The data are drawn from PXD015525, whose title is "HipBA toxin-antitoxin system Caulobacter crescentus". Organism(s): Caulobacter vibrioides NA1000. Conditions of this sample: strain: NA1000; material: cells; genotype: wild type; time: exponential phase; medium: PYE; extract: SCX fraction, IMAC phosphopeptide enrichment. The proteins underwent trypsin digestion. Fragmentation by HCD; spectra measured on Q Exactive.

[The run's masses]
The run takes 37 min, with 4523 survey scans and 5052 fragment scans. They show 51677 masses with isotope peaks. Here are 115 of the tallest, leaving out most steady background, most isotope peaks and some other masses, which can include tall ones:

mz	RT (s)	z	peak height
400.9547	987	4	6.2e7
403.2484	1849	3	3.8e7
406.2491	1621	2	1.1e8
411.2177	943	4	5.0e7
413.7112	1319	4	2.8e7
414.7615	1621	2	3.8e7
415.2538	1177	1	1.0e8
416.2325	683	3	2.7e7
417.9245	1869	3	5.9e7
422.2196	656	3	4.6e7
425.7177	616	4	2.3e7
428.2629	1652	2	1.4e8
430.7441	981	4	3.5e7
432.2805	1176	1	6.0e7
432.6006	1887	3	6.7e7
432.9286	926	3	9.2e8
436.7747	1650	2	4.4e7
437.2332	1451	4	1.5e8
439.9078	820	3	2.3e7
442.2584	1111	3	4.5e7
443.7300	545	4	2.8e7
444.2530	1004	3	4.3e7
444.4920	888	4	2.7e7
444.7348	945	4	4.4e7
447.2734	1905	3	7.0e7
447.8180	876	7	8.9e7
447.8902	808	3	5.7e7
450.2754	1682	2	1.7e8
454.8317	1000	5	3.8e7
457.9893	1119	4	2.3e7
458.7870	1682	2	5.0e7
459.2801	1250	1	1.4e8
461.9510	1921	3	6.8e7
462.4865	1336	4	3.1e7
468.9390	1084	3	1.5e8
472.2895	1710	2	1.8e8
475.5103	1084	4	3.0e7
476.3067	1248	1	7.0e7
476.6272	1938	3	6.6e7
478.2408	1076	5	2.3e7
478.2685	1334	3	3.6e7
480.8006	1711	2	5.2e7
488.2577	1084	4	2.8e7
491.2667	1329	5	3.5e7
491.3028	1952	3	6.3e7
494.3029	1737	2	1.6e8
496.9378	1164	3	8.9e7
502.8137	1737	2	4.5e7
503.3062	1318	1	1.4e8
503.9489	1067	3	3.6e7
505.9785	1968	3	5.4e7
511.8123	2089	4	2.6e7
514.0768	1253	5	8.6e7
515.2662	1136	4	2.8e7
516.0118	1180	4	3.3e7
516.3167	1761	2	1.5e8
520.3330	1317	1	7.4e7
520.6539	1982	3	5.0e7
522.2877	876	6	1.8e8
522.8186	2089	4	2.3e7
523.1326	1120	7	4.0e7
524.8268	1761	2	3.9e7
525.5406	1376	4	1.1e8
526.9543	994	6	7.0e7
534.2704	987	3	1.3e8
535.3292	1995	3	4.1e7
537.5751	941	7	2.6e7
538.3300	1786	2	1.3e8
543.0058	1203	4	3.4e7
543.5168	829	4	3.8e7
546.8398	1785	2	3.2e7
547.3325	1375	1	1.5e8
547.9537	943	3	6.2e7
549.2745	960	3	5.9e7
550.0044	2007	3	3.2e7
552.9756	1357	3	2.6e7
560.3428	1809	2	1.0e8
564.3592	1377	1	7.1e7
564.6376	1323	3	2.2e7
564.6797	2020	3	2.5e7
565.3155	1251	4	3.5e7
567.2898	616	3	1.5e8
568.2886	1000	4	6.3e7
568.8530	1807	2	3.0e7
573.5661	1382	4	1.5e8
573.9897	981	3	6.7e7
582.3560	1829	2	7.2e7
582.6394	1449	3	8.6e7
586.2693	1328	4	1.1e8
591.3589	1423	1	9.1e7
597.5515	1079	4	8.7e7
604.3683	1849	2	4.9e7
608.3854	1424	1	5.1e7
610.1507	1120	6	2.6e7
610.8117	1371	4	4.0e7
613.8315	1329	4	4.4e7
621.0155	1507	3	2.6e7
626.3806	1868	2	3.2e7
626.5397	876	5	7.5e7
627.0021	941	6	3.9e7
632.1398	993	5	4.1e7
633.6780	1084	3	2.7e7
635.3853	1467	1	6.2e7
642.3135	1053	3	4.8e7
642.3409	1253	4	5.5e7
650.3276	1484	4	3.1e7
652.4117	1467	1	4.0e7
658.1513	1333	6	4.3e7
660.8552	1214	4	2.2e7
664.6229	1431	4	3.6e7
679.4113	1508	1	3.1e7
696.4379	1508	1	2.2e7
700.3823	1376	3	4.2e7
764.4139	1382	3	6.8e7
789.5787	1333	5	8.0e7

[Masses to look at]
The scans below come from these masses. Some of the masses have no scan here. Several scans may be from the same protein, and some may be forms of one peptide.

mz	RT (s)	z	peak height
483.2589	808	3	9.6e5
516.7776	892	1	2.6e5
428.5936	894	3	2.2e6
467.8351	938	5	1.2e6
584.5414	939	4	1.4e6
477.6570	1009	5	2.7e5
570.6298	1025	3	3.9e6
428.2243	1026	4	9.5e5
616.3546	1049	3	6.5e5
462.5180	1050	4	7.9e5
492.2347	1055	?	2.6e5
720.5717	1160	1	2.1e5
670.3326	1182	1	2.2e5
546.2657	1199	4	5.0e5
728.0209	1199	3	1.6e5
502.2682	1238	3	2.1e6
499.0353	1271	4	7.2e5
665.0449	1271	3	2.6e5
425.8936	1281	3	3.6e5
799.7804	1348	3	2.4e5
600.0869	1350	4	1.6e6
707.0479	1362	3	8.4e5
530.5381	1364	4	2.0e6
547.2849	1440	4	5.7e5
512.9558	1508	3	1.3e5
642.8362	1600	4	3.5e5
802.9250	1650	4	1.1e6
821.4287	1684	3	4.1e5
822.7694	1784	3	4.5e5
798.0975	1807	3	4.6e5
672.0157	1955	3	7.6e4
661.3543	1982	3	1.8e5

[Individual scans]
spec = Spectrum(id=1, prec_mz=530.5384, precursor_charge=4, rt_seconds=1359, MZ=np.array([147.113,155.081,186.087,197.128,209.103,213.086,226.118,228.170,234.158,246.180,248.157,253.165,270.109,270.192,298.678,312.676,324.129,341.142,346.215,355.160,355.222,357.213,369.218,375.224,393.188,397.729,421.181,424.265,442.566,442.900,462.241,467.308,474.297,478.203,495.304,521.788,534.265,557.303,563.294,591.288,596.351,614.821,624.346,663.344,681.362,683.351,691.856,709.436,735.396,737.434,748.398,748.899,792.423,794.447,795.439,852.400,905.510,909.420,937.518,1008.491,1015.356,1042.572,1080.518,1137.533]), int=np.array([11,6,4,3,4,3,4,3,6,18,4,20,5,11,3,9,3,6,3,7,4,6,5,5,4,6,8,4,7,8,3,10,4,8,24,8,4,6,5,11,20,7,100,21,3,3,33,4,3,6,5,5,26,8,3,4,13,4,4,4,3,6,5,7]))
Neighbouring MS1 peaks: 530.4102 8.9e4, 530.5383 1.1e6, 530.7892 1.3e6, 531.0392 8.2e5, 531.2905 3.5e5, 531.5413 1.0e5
Putative IDs:
1) LRPGAEIGPDAHIGNFVEVK: 0.99
Protein: Bifunctional protein GlmU (glmU, B8GYT1)
Peak annotations: 147.113 = y1 +K, 246.180 = y2 +V, 375.224 = y3 +E, 474.297 = y4 +V, 735.396 = y6 +NF, 792.423 = y7 +G, 905.510 = y8 +I, 1042.572 = y9 +H, 521.788 = y9^2, 557.303 = y10^2 +A, 614.821 = y11^2 +D, 663.344 = y12^2 +P, 442.566 = y12^3, 691.856 = y13^2 +G, 748.398 = y14^2 +I, 270.192 = b2 +LR, 424.265 = b4 +PG, 495.304 = b5 +A, 248.157 = b5^2, 624.346 = b6 +E, 312.676 = b6^2, 737.434 = b7 +I, 369.218 = b7^2, 794.447 = b8 +G, 397.729 = b8^2, 228.170 = y2-H2O, 357.213 = y3-H2O, 253.165 = b2-NH3, 467.308 = a5, 596.351 = a6, 709.436 = a7, 155.081 = internal-PG, 209.103 = internal-AH, 213.086 = internal-PD, 226.118 = internal-PGA, 270.109 = internal-GPD, 324.129 = internal-DAH, 341.142 = internal-GPDA, 355.160 = internal-PGAE, 421.181 = internal-PDAH, 534.265 = internal-PDAHI, 591.288 = internal-PDAHIG, 442.900 = y12^3+i, 748.899 = y14^2+i

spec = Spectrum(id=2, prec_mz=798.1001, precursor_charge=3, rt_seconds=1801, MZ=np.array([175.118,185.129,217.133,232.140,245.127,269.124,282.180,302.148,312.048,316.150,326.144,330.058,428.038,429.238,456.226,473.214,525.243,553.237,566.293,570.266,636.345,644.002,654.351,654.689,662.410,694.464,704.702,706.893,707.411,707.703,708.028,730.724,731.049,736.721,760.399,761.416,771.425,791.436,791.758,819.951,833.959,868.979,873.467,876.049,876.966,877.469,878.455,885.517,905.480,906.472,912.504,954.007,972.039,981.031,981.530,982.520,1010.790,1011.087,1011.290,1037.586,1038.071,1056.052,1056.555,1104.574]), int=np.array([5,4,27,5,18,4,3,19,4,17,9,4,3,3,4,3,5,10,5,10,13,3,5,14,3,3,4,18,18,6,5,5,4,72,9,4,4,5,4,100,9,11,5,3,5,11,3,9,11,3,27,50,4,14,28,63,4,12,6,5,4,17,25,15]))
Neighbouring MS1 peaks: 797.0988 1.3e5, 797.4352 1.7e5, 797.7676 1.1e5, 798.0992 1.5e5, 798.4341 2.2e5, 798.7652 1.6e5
Putative IDs:
1) LAPFGPGNPEPLFALSQVRPER: 0.90
Protein: Single-stranded-DNA-specific exonuclease RecJ (recJ, A0A0H3C6L4)
Peak annotations: 175.118 = y1 +R, 706.893 = y12^2, 771.425 = y13^2 +E, 819.951 = y14^2 +P, 876.966 = y15^2 +N, 905.480 = y16^2 +G, 954.007 = y17^2 +P, 982.520 = y18^2 +G, 1056.052 = y19^2 +F, 1104.574 = y20^2 +P, 736.721 = y20^3, 760.399 = y21^3 +A, 185.129 = b2 +LA, 282.180 = b3 +P, 1037.586 = y9-H2O, 269.124 = internal-PGN, 302.148 = internal-PFG, 326.144 = internal-GPGN, 456.226 = internal-PFGPG, 570.266 = internal-PFGPGN, 877.469 = y15^2+i, 1056.555 = y19^2+i

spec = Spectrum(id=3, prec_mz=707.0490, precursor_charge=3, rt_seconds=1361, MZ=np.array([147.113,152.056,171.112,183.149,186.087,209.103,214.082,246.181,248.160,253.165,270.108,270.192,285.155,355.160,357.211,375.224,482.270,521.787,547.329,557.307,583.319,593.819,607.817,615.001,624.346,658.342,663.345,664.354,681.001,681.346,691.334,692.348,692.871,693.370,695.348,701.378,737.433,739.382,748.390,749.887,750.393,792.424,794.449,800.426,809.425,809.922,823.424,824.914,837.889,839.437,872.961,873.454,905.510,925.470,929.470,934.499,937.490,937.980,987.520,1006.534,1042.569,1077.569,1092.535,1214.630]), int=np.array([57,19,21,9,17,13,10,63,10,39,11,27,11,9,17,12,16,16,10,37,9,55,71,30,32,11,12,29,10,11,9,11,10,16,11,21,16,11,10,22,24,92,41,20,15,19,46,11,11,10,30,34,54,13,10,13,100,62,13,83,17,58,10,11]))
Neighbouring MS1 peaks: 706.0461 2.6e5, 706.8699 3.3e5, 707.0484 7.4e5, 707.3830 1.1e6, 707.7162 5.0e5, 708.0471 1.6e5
The same neutral mass as scan 1, at another charge and at about the same time. Shared peaks include scan 1's y3, y7, y8, y9, y9^2, y10^2, y12^2 and y14^2.
Putative IDs:
1) LRPGAEIGPDAHIGNFVEVK: 0.99
Protein: Bifunctional protein GlmU (glmU, B8GYT1)
Peak annotations: 147.113 = y1 +K, 246.181 = y2 +V, 375.224 = y3 +E, 792.424 = y7, 905.510 = y8 +I, 1042.569 = y9 +H, 521.787 = y9^2, 557.307 = y10^2 +A, 663.345 = y12^2 +PD, 748.390 = y14^2 +IG, 925.470 = y18^2, 270.192 = b2 +LR, 624.346 = b6, 737.433 = b7 +I, 794.449 = b8 +G, 1006.534 = b10 +PD, 1077.569 = b11 +A, 1214.630 = b12 +H, 607.817 = b12^2, 664.354 = b13^2 +I, 692.871 = b14^2 +G, 749.887 = b15^2 +N, 823.424 = b16^2 +F, 872.961 = b17^2 +V, 937.490 = b18^2 +E, 357.211 = y3-H2O, 839.437 = y16-H2O^2, 253.165 = b2-NH3, 701.378 = prec-NH3^3, 171.112 = internal-IG, 209.103 = internal-AH, 270.108 = internal-GPD, 285.155 = internal-IGN, 355.160 = internal-PGAE, 693.370 = b14^2+i, 750.393 = b15^2+i

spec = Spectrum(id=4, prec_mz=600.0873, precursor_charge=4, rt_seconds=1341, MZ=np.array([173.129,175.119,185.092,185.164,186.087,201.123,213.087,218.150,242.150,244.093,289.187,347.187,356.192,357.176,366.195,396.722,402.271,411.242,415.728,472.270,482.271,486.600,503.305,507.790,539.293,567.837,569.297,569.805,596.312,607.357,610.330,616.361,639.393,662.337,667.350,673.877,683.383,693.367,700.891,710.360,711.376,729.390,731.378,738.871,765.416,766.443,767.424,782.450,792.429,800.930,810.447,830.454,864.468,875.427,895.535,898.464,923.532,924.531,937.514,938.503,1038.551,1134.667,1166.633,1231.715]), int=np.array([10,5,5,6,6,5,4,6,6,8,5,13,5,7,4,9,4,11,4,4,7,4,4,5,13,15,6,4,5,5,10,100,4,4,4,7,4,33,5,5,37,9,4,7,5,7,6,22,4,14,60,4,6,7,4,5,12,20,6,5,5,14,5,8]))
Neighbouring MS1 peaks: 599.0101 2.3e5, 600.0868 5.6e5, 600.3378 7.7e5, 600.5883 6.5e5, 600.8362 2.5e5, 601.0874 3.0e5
Putative IDs:
1) RLGPDATVIQDPPLGTGHAVLAAK: 0.99
Protein: Bifunctional protein GlmU (glmU, B8GYT1)
Peak annotations: 218.150 = y2 +AK, 289.187 = y3 +A, 402.271 = y4 +L, 924.531 = y10, 1134.667 = y12 +PL, 567.837 = y12^2, 1231.715 = y13 +P, 616.361 = y13^2, 411.242 = y13^3, 673.877 = y14^2 +D, 539.293 = b5, 610.330 = b6 +A, 711.376 = b7 +T, 356.192 = b7^2, 810.447 = b8 +V, 923.532 = b9 +I, 201.123 = y2-NH3, 607.357 = y13-H2O^2, 729.390 = y15-NH3^2, 693.367 = b7-H2O, 347.187 = b7-H2O^2, 792.429 = b8-H2O, 396.722 = b8-H2O^2, 683.383 = a7, 782.450 = a8, 895.535 = a9, 185.092 = internal-PD-CO, 213.087 = internal-PD, 242.150 = internal-IQ, 244.093 = internal-QD, 357.176 = internal-IQD

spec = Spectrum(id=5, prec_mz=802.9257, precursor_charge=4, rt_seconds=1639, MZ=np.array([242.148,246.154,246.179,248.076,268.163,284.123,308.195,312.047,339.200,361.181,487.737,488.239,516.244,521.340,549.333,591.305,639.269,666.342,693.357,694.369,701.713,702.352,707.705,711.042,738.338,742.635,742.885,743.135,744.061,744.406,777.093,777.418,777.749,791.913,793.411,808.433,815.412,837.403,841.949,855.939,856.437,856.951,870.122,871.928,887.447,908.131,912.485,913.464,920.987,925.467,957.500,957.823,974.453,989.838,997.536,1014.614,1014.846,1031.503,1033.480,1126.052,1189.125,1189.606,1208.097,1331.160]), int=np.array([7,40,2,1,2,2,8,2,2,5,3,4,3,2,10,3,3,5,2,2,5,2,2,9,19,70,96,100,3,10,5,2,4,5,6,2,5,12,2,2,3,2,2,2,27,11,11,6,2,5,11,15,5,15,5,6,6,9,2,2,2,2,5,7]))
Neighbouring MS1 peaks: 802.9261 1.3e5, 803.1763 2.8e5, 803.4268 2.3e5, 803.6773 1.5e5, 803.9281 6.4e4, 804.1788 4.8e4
Putative IDs:
1) LGAPPLPADAGEPVRGPIDGAILGHVVYDDAR: 0.90
Protein: aldehyde dehydrogenase (NAD(+)) (CCNA_01274, A0A0H3C7Q9)
Peak annotations: 246.154 = y2 +AR, 361.181 = y3 +D, 639.269 = y5 +YD, 738.338 = y6 +V, 837.403 = y7 +V, 974.453 = y8 +H, 487.737 = y8^2, 516.244 = y9^2 +G, 693.357 = y13^2, 855.939 = y16^2 +PID, 887.447 = y26^3, 957.500 = y28^3 +PL, 989.838 = y29^3 +P, 742.635 = y29^4, 242.148 = b3 +LGA, 339.200 = b4 +P, 549.333 = b6 +PL, 912.485 = b19^2, 521.340 = a6, 268.163 = internal-GPI, 284.123 = internal-PAD, 308.195 = internal-PPL, 591.305 = internal-PPLPAD, 742.885 = y29^4+i, 743.135 = y29^4+2i, 856.437 = y16^2+i

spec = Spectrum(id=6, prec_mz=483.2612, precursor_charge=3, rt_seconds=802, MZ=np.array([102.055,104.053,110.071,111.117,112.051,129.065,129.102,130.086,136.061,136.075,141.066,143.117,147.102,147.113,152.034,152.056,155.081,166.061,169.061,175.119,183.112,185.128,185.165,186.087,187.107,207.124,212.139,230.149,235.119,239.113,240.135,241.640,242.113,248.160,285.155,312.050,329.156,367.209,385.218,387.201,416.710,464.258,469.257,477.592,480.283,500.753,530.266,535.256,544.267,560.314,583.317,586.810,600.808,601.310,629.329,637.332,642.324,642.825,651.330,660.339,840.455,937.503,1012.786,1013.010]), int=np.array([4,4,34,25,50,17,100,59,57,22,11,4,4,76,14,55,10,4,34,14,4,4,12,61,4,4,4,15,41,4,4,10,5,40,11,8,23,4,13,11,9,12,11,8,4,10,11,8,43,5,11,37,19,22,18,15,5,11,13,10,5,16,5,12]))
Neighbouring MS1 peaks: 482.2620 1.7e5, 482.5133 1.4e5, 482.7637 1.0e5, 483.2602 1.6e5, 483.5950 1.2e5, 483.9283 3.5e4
Putative IDs:
1) RGDSPRYPASITK: 0.99
Protein: D-alanyl-D-alanine serine-type carboxypeptidase CrbA (crbA, A0A0H3C8K5)
Peak annotations: 147.113 = y1 +K, 248.160 = y2 +T, 560.314 = y10^2, 329.156 = b3 +RGD, 416.710 = b7^2, 500.753 = b9^2 +PA, 544.267 = b10^2 +S, 600.808 = b11^2 +I, 651.330 = b12^2 +T, 129.102 = y1-H2O, 130.086 = y1-NH3, 230.149 = y2-H2O, 637.332 = y12-H2O^2, 535.256 = b10-H2O^2, 642.324 = b12-H2O^2, 642.825 = b12-NH3^2, 136.075 = immonium Y, 601.310 = b11^2+i

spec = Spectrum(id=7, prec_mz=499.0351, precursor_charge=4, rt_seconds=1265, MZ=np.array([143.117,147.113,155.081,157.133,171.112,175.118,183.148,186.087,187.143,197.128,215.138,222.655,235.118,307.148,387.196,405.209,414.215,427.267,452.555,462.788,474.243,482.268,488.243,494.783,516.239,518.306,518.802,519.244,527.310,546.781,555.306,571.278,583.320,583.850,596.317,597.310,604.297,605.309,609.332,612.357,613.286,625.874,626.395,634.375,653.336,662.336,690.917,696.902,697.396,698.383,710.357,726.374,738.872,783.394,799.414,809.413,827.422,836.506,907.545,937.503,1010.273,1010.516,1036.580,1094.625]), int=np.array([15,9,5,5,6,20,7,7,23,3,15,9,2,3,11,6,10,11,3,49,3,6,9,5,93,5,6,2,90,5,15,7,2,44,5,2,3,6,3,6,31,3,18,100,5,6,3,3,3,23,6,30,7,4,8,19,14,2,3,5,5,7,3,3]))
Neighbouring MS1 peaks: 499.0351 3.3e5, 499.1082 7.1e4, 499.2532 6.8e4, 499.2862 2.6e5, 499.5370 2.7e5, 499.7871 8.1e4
Putative IDs:
1) RTEEPITLEAARPQIIR: 0.99
Protein: Parvulin-like PPIase (CCNA_03163, A0A0H3CAX1)
Peak annotations: 175.118 = y1 +R, 626.395 = y5, 427.267 = y7^2 +AR, 462.788 = y8^2 +A, 527.310 = y9^2 +E, 583.850 = y10^2 +L, 634.375 = y11^2 +T, 690.917 = y12^2 +I, 387.196 = b3 +RTE, 516.239 = b4 +E, 613.286 = b5 +P, 307.148 = b5^2, 726.374 = b6 +I, 827.422 = b7 +T, 414.215 = b7^2, 836.506 = y7-NH3, 907.545 = y8-NH3, 1036.580 = y9-NH3, 518.306 = y9-H2O^2, 809.413 = b7-H2O, 405.209 = b7-H2O^2, 597.310 = b11-H2O^2, 488.243 = a4, 698.383 = a6, 187.143 = internal-IT-CO, 197.128 = internal-IT-H2O, 215.138 = internal-IT

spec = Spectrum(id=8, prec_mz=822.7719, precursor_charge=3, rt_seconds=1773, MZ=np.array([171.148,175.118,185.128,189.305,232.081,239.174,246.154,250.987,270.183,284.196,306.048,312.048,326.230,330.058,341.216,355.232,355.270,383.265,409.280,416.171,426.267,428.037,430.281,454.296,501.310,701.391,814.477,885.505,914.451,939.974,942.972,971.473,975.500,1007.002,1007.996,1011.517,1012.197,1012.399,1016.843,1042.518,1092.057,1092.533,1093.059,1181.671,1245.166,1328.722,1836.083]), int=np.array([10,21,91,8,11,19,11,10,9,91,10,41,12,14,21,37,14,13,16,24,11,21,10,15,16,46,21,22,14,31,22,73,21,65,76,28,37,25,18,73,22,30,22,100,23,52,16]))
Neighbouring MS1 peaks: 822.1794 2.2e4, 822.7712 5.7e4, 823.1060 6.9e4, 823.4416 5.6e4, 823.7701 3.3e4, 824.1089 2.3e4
Putative IDs:
1) LAVVAAGGTGGHM[Oxidation]FPAQALAEALAAR: 0.99
Protein: UDP-N-acetylglucosamine--N-acetylmuramyl-(pentapeptide) pyrophosphoryl-undecaprenol N-acetylglucosamine transferase (murG, B8H091)
Peak annotations: 175.118 = y1 +R, 246.154 = y2 +A, 430.281 = y4 +LA, 501.310 = y5 +A, 701.391 = y7 +AE, 814.477 = y8 +L, 885.505 = y9 +A, 1181.671 = y12 +PAQ, 1328.722 = y13 +F, 914.451 = y18^2, 942.972 = y19^2 +G, 971.473 = y20^2 +G, 1007.002 = y21^2 +A, 1042.518 = y22^2 +A, 1092.057 = y23^2 +V, 185.128 = b2 +LA, 284.196 = b3 +V, 383.265 = b4 +V, 454.296 = b5 +A, 355.270 = a4, 341.216 = internal-AVVA

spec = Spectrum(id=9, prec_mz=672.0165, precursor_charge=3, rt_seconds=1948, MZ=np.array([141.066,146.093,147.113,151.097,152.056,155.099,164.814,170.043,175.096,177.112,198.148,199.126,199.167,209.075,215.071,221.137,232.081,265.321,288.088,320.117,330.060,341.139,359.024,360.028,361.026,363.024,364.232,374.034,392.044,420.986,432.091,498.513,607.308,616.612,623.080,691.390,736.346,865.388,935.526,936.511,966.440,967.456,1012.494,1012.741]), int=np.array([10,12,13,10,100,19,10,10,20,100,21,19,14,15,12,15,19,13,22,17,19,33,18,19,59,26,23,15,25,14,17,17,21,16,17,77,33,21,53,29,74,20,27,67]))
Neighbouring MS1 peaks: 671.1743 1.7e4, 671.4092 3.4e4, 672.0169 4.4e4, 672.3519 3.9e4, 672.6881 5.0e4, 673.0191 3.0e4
Putative IDs:
1) LLHPVMPFITEELW[Dioxidation]EK: 0.85
2) something unlisted: 0.15
Protein: Valine--tRNA ligase (valS, Q9A8N3)
Peak annotations: 147.113 = y1 +K, 607.308 = y4 +LW[Dioxidation]E, 736.346 = y5 +E, 865.388 = y6 +E, 966.440 = y7 +T, 364.232 = b3 +LLH, 691.390 = b6 +PVM, 935.526 = b8 +PF

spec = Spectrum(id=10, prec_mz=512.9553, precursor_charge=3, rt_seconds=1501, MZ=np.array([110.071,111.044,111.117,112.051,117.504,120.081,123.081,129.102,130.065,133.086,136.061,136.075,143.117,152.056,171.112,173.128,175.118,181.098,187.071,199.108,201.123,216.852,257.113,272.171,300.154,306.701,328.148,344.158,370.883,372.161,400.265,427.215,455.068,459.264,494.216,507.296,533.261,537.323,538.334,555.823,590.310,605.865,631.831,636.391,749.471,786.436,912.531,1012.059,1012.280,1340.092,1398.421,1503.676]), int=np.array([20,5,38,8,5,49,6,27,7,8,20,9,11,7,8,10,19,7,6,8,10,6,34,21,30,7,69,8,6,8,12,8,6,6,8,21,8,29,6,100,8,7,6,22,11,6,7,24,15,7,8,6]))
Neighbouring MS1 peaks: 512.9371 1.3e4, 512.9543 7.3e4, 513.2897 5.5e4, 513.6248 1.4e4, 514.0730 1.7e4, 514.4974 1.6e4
Putative IDs:
1) [Formyl]-LDAVPTYLVHKPR: 0.90
Protein: Dual-specificity RNA pseudouridine synthase RluF (CCNA_00898, A0A0H3C4W2)
Peak annotations: 175.118 = y1 +R, 272.171 = y2 +P, 400.265 = y3 +K, 537.323 = y4 +H, 636.391 = y5 +V, 749.471 = y6 +L, 912.531 = y7 +Y, 507.296 = y8^2 +T, 555.823 = y9^2 +P, 257.113 = b2 +[Formyl]-LD, 328.148 = b3 +A, 427.215 = b4 +V, 300.154 = a3, 143.117 = internal-AV-CO, 171.112 = internal-AV, 181.098 = internal-PT-H2O, 187.071 = internal-DA, 199.108 = internal-PT, 110.071 = immonium H, 136.075 = immonium Y

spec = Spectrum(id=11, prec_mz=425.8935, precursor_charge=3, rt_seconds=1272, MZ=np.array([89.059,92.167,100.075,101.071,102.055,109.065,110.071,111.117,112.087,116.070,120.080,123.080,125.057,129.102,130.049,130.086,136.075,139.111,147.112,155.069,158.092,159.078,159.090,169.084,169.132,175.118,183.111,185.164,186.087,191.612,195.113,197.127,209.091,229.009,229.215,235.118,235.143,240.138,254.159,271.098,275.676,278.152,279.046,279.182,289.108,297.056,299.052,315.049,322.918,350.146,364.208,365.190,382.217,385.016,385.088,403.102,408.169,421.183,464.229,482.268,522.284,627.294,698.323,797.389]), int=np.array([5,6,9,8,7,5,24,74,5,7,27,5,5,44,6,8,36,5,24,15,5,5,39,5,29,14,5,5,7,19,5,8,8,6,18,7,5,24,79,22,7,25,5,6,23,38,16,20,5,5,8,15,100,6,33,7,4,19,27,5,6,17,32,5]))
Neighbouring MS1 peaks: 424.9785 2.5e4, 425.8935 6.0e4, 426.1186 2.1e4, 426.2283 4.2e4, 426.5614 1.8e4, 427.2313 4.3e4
Putative IDs:
1) RPQPVAYWMK: 0.99
Protein: DUF192 domain-containing protein (CCNA_01452, A0A0H3C7Z0)
Peak annotations: 147.112 = y1 +K, 278.152 = y2 +M, 464.229 = y3 +W, 627.294 = y4 +Y, 698.323 = y5 +A, 797.389 = y6 +V, 254.159 = b2 +RP, 382.217 = b3 +Q, 191.612 = b3^2, 240.138 = b4^2 +P, 129.102 = y1-H2O, 130.086 = y1-NH3, 364.208 = b3-H2O, 365.190 = b3-NH3, 169.132 = internal-PV-CO, 197.127 = internal-PV, 350.146 = internal-YW, 421.183 = internal-AYW, 101.071 = immonium Q, 112.087 = immonium R-NH3, 136.075 = immonium Y, 159.090 = immonium W

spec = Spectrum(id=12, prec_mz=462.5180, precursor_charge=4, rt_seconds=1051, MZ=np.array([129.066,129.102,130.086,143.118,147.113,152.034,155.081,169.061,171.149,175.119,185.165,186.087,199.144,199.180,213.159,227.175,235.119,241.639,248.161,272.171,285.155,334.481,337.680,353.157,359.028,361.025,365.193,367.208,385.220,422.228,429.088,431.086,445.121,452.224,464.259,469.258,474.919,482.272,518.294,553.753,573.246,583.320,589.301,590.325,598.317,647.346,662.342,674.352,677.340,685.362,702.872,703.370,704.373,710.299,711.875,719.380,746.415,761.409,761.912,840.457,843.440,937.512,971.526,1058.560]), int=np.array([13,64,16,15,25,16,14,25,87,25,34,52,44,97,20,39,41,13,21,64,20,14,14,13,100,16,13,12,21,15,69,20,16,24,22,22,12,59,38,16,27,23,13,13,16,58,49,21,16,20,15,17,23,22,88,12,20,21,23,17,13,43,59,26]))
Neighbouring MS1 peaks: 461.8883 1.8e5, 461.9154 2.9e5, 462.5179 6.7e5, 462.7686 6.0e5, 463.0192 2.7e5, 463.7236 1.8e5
Putative IDs:
1) IIVVVGAHSPQVGESARK: 0.99
Protein: Bifunctional protein GlmU (glmU, B8GYT1)
Peak annotations: 147.113 = y1 +K, 590.325 = y5, 647.346 = y6 +G, 746.415 = y7 +V, 971.526 = y9 +PQ, 1058.560 = y10 +S, 598.317 = y11^2 +H, 662.342 = y13^2 +GA, 711.875 = y14^2 +V, 474.919 = y14^3, 761.409 = y15^2 +V, 227.175 = b2 +II, 129.102 = y1-H2O, 130.086 = y1-NH3, 365.193 = y7-NH3^2, 589.301 = y11-H2O^2, 702.872 = y14-H2O^2, 199.180 = a2, 285.155 = internal-QVG, 353.157 = internal-GAHS, 703.370 = y14-H2O^2+i, 761.912 = y15^2+i

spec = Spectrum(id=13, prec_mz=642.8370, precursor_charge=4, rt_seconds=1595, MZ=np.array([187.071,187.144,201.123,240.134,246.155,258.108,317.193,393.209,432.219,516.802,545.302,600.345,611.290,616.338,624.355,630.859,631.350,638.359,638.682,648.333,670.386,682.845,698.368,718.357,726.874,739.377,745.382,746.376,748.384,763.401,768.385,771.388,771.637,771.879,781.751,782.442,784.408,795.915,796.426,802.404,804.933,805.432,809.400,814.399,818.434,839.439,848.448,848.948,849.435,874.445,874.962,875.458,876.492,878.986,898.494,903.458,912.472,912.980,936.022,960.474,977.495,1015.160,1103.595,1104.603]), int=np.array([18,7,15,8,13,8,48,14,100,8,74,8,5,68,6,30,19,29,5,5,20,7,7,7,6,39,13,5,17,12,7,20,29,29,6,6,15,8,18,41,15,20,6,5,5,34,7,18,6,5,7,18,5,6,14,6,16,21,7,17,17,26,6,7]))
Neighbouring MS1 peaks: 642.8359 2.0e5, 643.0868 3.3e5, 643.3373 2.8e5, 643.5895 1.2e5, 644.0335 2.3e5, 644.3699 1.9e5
Putative IDs:
1) LSGYPLHVVHQYTISAGEALDAAR: 0.99
Protein: Exopolyphosphatase (ppx1, A0A0H3C928)
Peak annotations: 246.155 = y2 +AR, 317.193 = y3 +A, 432.219 = y4 +D, 545.302 = y5 +L, 616.338 = y6 +A, 745.382 = y7 +E, 802.404 = y8 +G, 960.474 = y10 +SA, 201.123 = b2 +LS, 631.350 = b6, 1103.595 = b10, 748.384 = b13^2 +QYT, 804.933 = b14^2 +I, 848.448 = b15^2 +S, 912.472 = b17^2 +AG, 240.134 = b3-H2O, 739.377 = b13-H2O^2, 795.915 = b14-H2O^2, 839.439 = b15-H2O^2, 874.962 = b16-H2O^2, 875.458 = b16-NH3^2, 903.458 = b17-H2O^2, 187.071 = internal-GE, 258.108 = internal-AGE, 805.432 = b14^2+i, 912.980 = b17^2+i, 1104.603 = b10+i

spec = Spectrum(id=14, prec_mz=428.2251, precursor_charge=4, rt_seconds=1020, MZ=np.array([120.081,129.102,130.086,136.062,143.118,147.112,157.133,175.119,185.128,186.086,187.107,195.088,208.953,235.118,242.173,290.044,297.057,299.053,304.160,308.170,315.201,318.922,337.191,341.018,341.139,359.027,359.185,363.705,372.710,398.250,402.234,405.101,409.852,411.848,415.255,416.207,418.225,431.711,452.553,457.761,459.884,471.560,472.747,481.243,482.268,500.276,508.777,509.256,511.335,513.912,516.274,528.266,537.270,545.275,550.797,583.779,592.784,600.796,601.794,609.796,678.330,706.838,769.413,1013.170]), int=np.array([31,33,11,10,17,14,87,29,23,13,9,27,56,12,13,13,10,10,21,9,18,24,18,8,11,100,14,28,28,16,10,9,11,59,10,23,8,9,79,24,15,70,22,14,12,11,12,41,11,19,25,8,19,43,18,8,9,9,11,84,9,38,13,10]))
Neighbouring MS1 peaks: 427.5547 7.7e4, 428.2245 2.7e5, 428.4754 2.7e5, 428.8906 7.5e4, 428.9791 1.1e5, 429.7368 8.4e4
Putative IDs:
1) ALIGHEQVAAMREER: 0.99
Protein: Methyltransferase (CCNA_01069, A0A0H3C8J9)
Peak annotations: 175.119 = y1 +R, 304.160 = y2 +E, 431.711 = y7^2, 481.243 = y8^2 +V, 545.275 = y9^2 +Q, 609.796 = y10^2 +E, 678.330 = y11^2 +H, 452.553 = y11^3, 706.838 = y12^2 +G, 471.560 = y12^3, 509.256 = y13^3 +I, 185.128 = b2 +AL, 600.796 = y10-H2O^2, 157.133 = a2, 308.170 = internal-IGH, 359.185 = internal-AMR

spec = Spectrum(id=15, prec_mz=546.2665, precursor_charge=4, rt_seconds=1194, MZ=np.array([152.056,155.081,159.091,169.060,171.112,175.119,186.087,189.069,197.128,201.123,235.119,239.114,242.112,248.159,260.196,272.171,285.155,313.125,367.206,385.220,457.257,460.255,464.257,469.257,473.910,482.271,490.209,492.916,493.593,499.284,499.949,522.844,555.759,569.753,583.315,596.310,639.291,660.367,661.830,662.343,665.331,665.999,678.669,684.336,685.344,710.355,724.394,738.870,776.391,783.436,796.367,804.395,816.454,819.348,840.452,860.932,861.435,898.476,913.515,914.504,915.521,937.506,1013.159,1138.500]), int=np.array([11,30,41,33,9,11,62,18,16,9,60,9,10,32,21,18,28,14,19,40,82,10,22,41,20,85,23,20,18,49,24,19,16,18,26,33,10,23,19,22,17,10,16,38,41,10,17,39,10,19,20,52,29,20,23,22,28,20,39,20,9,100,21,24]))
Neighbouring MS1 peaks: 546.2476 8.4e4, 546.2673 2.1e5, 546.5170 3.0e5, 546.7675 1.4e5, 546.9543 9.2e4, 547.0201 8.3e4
Putative IDs:
1) MGSWLGGDRDGHPGVNGQTLK: 0.90
Protein: Phosphoenolpyruvate carboxylase (ppc, Q9A871)
Peak annotations: 260.196 = y2 +LK, 660.367 = y6, 816.454 = y8 +GV, 913.515 = y9 +P, 457.257 = y9^2, 804.395 = y16^2, 860.932 = y17^2 +L, 665.331 = y19^3 +SW, 684.336 = y20^3 +G, 189.069 = b2 +MG, 159.091 = immonium W, 861.435 = y17^2+i

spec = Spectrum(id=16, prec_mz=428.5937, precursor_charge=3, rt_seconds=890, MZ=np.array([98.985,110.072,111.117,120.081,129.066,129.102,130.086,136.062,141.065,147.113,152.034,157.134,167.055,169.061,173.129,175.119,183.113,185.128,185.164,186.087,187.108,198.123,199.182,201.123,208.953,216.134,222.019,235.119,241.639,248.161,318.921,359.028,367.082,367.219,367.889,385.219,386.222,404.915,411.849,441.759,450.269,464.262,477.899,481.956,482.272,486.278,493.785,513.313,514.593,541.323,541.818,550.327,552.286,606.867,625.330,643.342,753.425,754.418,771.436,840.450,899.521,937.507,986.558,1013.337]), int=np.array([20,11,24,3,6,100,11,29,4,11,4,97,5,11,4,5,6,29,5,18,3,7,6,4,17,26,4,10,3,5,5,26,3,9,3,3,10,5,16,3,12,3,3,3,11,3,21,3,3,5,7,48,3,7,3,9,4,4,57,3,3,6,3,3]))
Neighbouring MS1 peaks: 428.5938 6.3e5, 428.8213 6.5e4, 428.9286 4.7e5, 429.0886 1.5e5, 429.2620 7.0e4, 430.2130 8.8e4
Putative IDs:
1) ALLSKPERLEK: 0.99
Protein: UDP-N-acetylglucosamine--N-acetylmuramyl-(pentapeptide) pyrophosphoryl-undecaprenol N-acetylglucosamine transferase (murG, B8H091)
Peak annotations: 147.113 = y1 +K, 771.436 = y6, 386.222 = y6^2, 450.269 = y7^2 +K, 986.558 = y8 +S, 493.785 = y8^2, 550.327 = y9^2 +L, 367.219 = y9^3, 606.867 = y10^2 +L, 404.915 = y10^3, 185.128 = b2 +AL, 129.102 = y1-H2O, 130.086 = y1-NH3, 753.425 = y6-H2O, 441.759 = y7-NH3^2, 541.323 = y9-H2O^2, 541.818 = y9-NH3^2, 157.134 = a2, 173.129 = internal-LS-CO, 183.113 = internal-LS-H2O, 198.123 = internal-SK-H2O, 201.123 = internal-LS, 216.134 = internal-SK, 625.330 = internal-PERLE

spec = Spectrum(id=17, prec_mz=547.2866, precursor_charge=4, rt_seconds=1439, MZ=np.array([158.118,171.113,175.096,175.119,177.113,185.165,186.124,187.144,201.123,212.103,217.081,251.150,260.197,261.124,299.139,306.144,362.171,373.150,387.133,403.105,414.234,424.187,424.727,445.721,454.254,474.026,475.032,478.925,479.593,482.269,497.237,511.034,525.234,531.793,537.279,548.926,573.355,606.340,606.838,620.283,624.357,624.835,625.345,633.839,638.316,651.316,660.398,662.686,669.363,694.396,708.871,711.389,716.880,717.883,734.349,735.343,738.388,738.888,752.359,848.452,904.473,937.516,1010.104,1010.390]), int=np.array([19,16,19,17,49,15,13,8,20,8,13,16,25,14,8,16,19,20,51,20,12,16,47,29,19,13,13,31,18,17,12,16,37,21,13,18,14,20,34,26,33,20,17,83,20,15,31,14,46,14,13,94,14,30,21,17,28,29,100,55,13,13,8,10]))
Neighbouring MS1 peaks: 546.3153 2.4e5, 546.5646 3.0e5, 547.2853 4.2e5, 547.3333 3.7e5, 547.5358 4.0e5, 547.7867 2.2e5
Putative IDs:
1) TPYYINPAGFTIHSAVHAAR: 0.99
Protein: Putative aldolase class 2 protein CC_1201 (CC_1201, Q9A8Z4)
Peak annotations: 175.119 = y1 +R, 454.254 = y4 +HAA, 624.357 = y6 +AV, 711.389 = y7 +S, 848.452 = y8 +H, 424.727 = y8^2, 531.793 = y10^2 +TI, 633.839 = y12^2 +GF, 669.363 = y13^2 +A, 717.883 = y14^2 +P, 478.925 = y14^3, 362.171 = b3 +TPY, 525.234 = b4 +Y, 638.316 = b5 +I, 752.359 = b6 +N, 624.835 = y12-H2O^2, 708.871 = y14-H2O^2, 904.473 = y17-NH3^2, 734.349 = b6-H2O, 171.113 = a2, 497.237 = a4, 212.103 = internal-NP, 251.150 = internal-IH, 261.124 = internal-PY, 306.144 = internal-GFT, 424.187 = internal-PYY, 651.316 = internal-PYYIN

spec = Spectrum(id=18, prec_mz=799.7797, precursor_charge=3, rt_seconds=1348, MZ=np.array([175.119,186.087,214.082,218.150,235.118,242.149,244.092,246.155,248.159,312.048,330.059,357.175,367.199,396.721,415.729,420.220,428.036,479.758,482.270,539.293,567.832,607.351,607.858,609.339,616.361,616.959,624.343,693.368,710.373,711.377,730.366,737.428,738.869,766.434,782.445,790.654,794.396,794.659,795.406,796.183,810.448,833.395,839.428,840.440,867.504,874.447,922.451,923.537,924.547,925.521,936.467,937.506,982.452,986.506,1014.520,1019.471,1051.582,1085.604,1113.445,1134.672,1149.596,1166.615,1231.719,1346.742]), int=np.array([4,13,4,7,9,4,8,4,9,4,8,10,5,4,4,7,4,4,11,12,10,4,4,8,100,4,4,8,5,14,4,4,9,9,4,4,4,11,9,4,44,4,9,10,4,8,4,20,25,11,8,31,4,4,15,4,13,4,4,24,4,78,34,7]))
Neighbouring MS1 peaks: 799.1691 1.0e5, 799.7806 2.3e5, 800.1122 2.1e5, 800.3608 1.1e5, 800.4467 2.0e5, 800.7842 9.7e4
The same neutral mass as scan 4, in a different charge state and at about the same time. The peaks in common include that scan's b7, b8, b9, y2, y12, y12^2, y13 and y13^2.
Putative IDs:
1) RLGPDATVIQDPPLGTGHAVLAAK: 0.90
Protein: Bifunctional protein GlmU (glmU, B8GYT1)
Peak annotations: 218.150 = y2 +AK, 867.504 = y9, 1134.672 = y12 +PLG, 567.832 = y12^2, 1231.719 = y13 +P, 616.361 = y13^2, 1346.742 = y14 +D, 539.293 = b5, 711.377 = b7 +AT, 810.448 = b8 +V, 923.537 = b9 +I, 1051.582 = b10 +Q, 1166.615 = b11 +D, 607.351 = y13-H2O^2, 693.368 = b7-H2O, 396.721 = b8-H2O^2, 1149.596 = b11-NH3, 242.149 = internal-IQ, 244.092 = internal-QD, 357.175 = internal-IQD, 607.858 = y13-H2O^2+i

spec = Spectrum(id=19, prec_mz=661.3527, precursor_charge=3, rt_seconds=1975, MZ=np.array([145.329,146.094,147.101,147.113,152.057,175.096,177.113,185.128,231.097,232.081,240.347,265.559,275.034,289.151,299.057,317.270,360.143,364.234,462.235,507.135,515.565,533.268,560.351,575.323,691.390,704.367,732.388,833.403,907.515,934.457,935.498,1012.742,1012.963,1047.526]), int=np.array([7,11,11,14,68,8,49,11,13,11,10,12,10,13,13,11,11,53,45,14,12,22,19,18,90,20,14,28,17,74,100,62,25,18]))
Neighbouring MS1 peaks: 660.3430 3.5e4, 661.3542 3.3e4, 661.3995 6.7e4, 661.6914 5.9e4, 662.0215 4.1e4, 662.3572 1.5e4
Compared with scan 9, this peptide measures about 31.99 Da lighter. Shared peaks include scan 9's b3, b6 and y1. Moved by the same mass: that scan's y4 to 575.323, y5 to 704.367, y6 to 833.403, y7 to 934.457.
Putative IDs:
1) LLHPVMPFITEELWEK: 0.99
Protein: Valine--tRNA ligase (valS, Q9A8N3)
Peak annotations: 147.113 = y1 +K, 462.235 = y3 +WE, 575.323 = y4 +L, 704.367 = y5 +E, 833.403 = y6 +E, 934.457 = y7 +T, 1047.526 = y8 +I, 364.234 = b3 +LLH, 560.351 = b5 +PV, 691.390 = b6 +M, 231.097 = internal-TE, 360.143 = internal-TEE

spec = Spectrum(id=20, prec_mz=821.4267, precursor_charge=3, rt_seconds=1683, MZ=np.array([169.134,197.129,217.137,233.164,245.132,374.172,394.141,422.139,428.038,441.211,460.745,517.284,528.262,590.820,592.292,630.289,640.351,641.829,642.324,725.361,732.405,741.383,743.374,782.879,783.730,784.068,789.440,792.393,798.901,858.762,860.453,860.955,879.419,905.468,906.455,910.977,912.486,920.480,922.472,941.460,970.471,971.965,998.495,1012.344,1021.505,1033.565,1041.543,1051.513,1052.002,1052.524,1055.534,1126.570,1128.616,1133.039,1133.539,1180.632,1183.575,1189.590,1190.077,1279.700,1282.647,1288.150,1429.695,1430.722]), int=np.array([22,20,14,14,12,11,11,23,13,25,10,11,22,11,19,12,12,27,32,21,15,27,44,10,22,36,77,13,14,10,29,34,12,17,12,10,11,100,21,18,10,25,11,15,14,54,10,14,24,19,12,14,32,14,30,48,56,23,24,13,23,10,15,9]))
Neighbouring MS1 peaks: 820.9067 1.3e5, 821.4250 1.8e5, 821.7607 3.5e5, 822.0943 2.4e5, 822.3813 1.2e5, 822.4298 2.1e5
Putative IDs:
1) LPGGGPYTPTGGQVFIMGNAMLRK: 0.95
Protein: Multifunctional fatty acid oxidation complex subunit alpha FadJ (CCNA_00074, A0A0H3C4F3)
Peak annotations: 789.440 = y7, 920.480 = y8 +M, 460.745 = y8^2, 1033.565 = y9 +I, 517.284 = y9^2, 1180.632 = y10 +F, 590.820 = y10^2, 1279.700 = y11 +V, 640.351 = y11^2, 860.453 = y16^2, 910.977 = y17^2 +T, 1126.570 = y22^2, 783.730 = y23^3 +P, 642.324 = b7, 743.374 = b8 +T, 998.495 = b11 +PTG, 1183.575 = b13 +GQ, 1282.647 = b14 +V, 725.361 = b8-H2O, 217.137 = internal-IM-CO, 245.132 = internal-IM, 441.211 = internal-PTGGQ, 784.068 = y23^3+i, 860.955 = y16^2+i

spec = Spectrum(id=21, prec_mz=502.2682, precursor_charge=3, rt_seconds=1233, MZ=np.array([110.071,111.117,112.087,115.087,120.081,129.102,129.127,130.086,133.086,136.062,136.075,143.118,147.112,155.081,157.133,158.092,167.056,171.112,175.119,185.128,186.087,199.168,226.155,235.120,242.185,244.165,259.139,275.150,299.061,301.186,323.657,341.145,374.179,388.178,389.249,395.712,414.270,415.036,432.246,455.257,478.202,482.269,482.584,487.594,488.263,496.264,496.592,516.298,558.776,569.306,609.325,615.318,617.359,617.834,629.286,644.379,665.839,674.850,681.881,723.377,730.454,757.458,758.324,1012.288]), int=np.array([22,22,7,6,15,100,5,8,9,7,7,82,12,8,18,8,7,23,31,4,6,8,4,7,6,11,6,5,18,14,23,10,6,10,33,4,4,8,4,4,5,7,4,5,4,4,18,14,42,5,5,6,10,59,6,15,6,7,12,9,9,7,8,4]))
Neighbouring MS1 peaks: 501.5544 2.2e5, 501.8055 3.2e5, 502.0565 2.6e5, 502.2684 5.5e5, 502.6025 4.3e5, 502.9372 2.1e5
Putative IDs:
1) RMSRDELIDLTR: 0.99
Protein: Lumazine-binding domain protein (CCNA_00889, A0A0H3C5U5)
Peak annotations: 175.119 = y1 +R, 389.249 = y3 +LT, 617.359 = y5 +ID, 609.325 = y10^2, 674.850 = y11^2 +M, 323.657 = b5^2, 388.178 = b6^2 +E, 558.776 = b9^2 +LID, 615.318 = b10^2 +L, 665.839 = b11^2 +T, 158.092 = y1-NH3, 259.139 = y2-NH3, 629.286 = b5-NH3, 758.324 = b6-NH3, 496.264 = prec-H2O^3, 496.592 = prec-NH3^3, 112.087 = immonium R-NH3

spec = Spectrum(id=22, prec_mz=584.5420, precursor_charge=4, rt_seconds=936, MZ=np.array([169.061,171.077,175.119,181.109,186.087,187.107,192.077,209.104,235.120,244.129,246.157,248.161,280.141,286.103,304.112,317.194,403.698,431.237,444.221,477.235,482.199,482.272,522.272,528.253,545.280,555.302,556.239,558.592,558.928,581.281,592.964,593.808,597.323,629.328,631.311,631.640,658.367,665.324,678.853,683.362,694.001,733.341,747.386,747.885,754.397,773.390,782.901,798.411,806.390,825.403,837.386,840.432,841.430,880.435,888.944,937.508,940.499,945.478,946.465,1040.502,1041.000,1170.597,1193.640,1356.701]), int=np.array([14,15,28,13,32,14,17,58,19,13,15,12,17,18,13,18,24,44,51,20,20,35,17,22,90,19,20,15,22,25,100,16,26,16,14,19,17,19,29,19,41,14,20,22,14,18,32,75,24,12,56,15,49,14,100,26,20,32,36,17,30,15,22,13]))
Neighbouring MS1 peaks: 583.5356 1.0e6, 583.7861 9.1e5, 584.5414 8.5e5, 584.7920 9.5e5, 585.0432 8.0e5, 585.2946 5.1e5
Putative IDs:
1) VGVSTDPDAHYGPVVSAQHRDK: 0.99
Protein: methylmalonate-semialdehyde dehydrogenase (CoA acylating) (CCNA_02357, A0A0H3CA89)
Peak annotations: 555.302 = y4, 683.362 = y5 +Q, 754.397 = y6 +A, 841.430 = y7 +S, 940.499 = y8 +V, 1193.640 = y11 +GPV, 597.323 = y11^2, 1356.701 = y12 +Y, 678.853 = y12^2, 747.386 = y13^2 +H, 782.901 = y14^2 +A, 522.272 = y14^3, 888.944 = y16^2 +PD, 592.964 = y16^3, 946.465 = y17^2 +D, 631.311 = y17^3, 1040.502 = y19^2 +ST, 694.001 = y19^3, 244.129 = y2-H2O, 880.435 = y16-NH3^2, 286.103 = internal-STD-H2O, 304.112 = internal-STD, 631.640 = y17^3+i, 747.885 = y13^2+i, 1041.000 = y19^2+i
Probably co-isolated: RPTATVGDFPQHPGDR, charge 3, m/z 584.29; its peaks: 175.119 = y1, 444.221 = y4, 581.281 = y5, 798.411 = b8, 806.390 = y7, 945.478 = b9, 1170.597 = b11

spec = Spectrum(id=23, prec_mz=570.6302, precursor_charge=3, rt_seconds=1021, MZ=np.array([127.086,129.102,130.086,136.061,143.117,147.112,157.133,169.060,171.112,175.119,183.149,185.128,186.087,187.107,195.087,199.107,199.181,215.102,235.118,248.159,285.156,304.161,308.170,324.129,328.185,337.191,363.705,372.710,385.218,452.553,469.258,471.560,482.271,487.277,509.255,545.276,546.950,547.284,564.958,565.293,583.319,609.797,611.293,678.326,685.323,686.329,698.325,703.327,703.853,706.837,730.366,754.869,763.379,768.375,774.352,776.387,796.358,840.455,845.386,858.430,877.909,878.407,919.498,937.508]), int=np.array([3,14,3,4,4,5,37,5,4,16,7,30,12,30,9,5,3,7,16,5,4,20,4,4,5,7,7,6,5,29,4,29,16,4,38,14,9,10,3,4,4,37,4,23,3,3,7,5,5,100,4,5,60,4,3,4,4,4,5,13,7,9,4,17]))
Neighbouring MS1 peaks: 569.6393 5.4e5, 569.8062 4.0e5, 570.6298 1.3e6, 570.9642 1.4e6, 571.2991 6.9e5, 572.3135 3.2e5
The same neutral mass as scan 14, at another charge and at about the same time. The peaks in common include that scan's y1, y2, y9^2, y10^2, y11^2, y12^2, y12^3 and y13^3.
Putative IDs:
1) ALIGHEQVAAMREER: 0.99
Protein: Methyltransferase (CCNA_01069, A0A0H3C8J9)
Peak annotations: 175.119 = y1 +R, 304.161 = y2 +E, 545.276 = y9^2, 609.797 = y10^2 +E, 678.326 = y11^2 +H, 706.837 = y12^2 +G, 471.560 = y12^3, 763.379 = y13^2 +I, 509.255 = y13^3, 546.950 = y14^3 +L, 185.128 = b2 +AL, 919.498 = b9, 774.352 = y6-NH3, 845.386 = y7-NH3, 698.325 = y12-NH3^2, 754.869 = y13-NH3^2, 157.133 = a2, 564.958 = prec-NH3^3, 143.117 = internal-IG-CO, 171.112 = internal-IG, 195.087 = internal-GH, 308.170 = internal-IGH, 324.129 = internal-GHE, 547.284 = y14^3+i, 565.293 = prec-NH3^3+i

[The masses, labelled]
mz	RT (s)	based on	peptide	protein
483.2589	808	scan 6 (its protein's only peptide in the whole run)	RGDSPRYPASITK	crbA (rests on one peptide)
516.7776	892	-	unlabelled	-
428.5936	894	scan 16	ALLSKPERLEK	murG
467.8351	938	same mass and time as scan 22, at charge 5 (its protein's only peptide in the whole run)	VGVSTDPDAHYGPVVSAQHRDK	methylmalonate-semialdehyde dehydrogenase (CoA acylating) (A0A0H3CA89) (rests on one peptide)
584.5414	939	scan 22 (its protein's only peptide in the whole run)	VGVSTDPDAHYGPVVSAQHRDK	methylmalonate-semialdehyde dehydrogenase (CoA acylating) (A0A0H3CA89) (rests on one peptide)
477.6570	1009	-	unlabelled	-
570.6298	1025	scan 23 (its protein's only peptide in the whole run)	ALIGHEQVAAMREER	Methyltransferase (A0A0H3C8J9) (rests on one peptide)
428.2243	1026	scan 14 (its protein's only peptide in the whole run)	ALIGHEQVAAMREER	Methyltransferase (A0A0H3C8J9) (rests on one peptide)
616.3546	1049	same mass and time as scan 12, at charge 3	IIVVVGAHSPQVGESARK	glmU
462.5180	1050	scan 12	IIVVVGAHSPQVGESARK	glmU
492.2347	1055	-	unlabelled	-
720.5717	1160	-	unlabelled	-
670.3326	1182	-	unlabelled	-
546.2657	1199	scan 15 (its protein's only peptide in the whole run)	MGSWLGGDRDGHPGVNGQTLK	ppc (rests on one peptide)
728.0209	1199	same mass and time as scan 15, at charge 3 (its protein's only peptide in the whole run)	MGSWLGGDRDGHPGVNGQTLK	ppc (rests on one peptide)
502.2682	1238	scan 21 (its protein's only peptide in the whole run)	RMSRDELIDLTR	Lumazine-binding domain protein (A0A0H3C5U5) (rests on one peptide)
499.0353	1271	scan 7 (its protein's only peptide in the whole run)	RTEEPITLEAARPQIIR	Parvulin-like PPIase (A0A0H3CAX1) (rests on one peptide)
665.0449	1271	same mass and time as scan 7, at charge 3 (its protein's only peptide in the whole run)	RTEEPITLEAARPQIIR	Parvulin-like PPIase (A0A0H3CAX1) (rests on one peptide)
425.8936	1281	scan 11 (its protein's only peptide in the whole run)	RPQPVAYWMK	DUF192 domain-containing protein (A0A0H3C7Z0) (rests on one peptide)
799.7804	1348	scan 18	RLGPDATVIQDPPLGTGHAVLAAK	glmU
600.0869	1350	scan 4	RLGPDATVIQDPPLGTGHAVLAAK	glmU
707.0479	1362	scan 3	LRPGAEIGPDAHIGNFVEVK	glmU
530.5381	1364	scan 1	LRPGAEIGPDAHIGNFVEVK	glmU
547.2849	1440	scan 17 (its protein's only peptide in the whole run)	TPYYINPAGFTIHSAVHAAR	CC_1201 (rests on one peptide)
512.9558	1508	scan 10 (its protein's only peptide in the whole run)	[Formyl]-LDAVPTYLVHKPR	Dual-specificity RNA pseudouridine synthase RluF (A0A0H3C4W2) (rests on one peptide)
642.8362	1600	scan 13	LSGYPLHVVHQYTISAGEALDAAR	ppx1
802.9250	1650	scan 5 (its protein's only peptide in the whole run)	LGAPPLPADAGEPVRGPIDGAILGHVVYDDAR	aldehyde dehydrogenase (NAD(+)) (A0A0H3C7Q9) (rests on one peptide)
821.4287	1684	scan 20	LPGGGPYTPTGGQVFIMGNAMLRK	Multifunctional fatty acid oxidation complex subunit alpha FadJ (A0A0H3C4F3)
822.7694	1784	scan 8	LAVVAAGGTGGHM[Oxidation]FPAQALAEALAAR	murG
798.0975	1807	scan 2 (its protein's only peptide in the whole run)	LAPFGPGNPEPLFALSQVRPER	recJ (rests on one peptide)
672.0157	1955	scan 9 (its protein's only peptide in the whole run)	LLHPVMPFITEELW[Dioxidation]EK	valS (rests on one peptide)
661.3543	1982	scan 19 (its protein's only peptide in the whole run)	LLHPVMPFITEELWEK	valS (rests on one peptide)

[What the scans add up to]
- Scans 1, 3, 4, 12 and 18: 3 peptides of Bifunctional protein GlmU (glmU, B8GYT1). These scans cover residues 57-98 and 325-344 of its 462 residues.
- Scans 8 and 16: 2 peptides of UDP-N-acetylglucosamine--N-acetylmuramyl-(pentapeptide) pyrophosphoryl-undecaprenol N-acetylglucosamine transferase (murG, B8H091). These scans cover residues 4-29 and 325-335 of its 361 residues.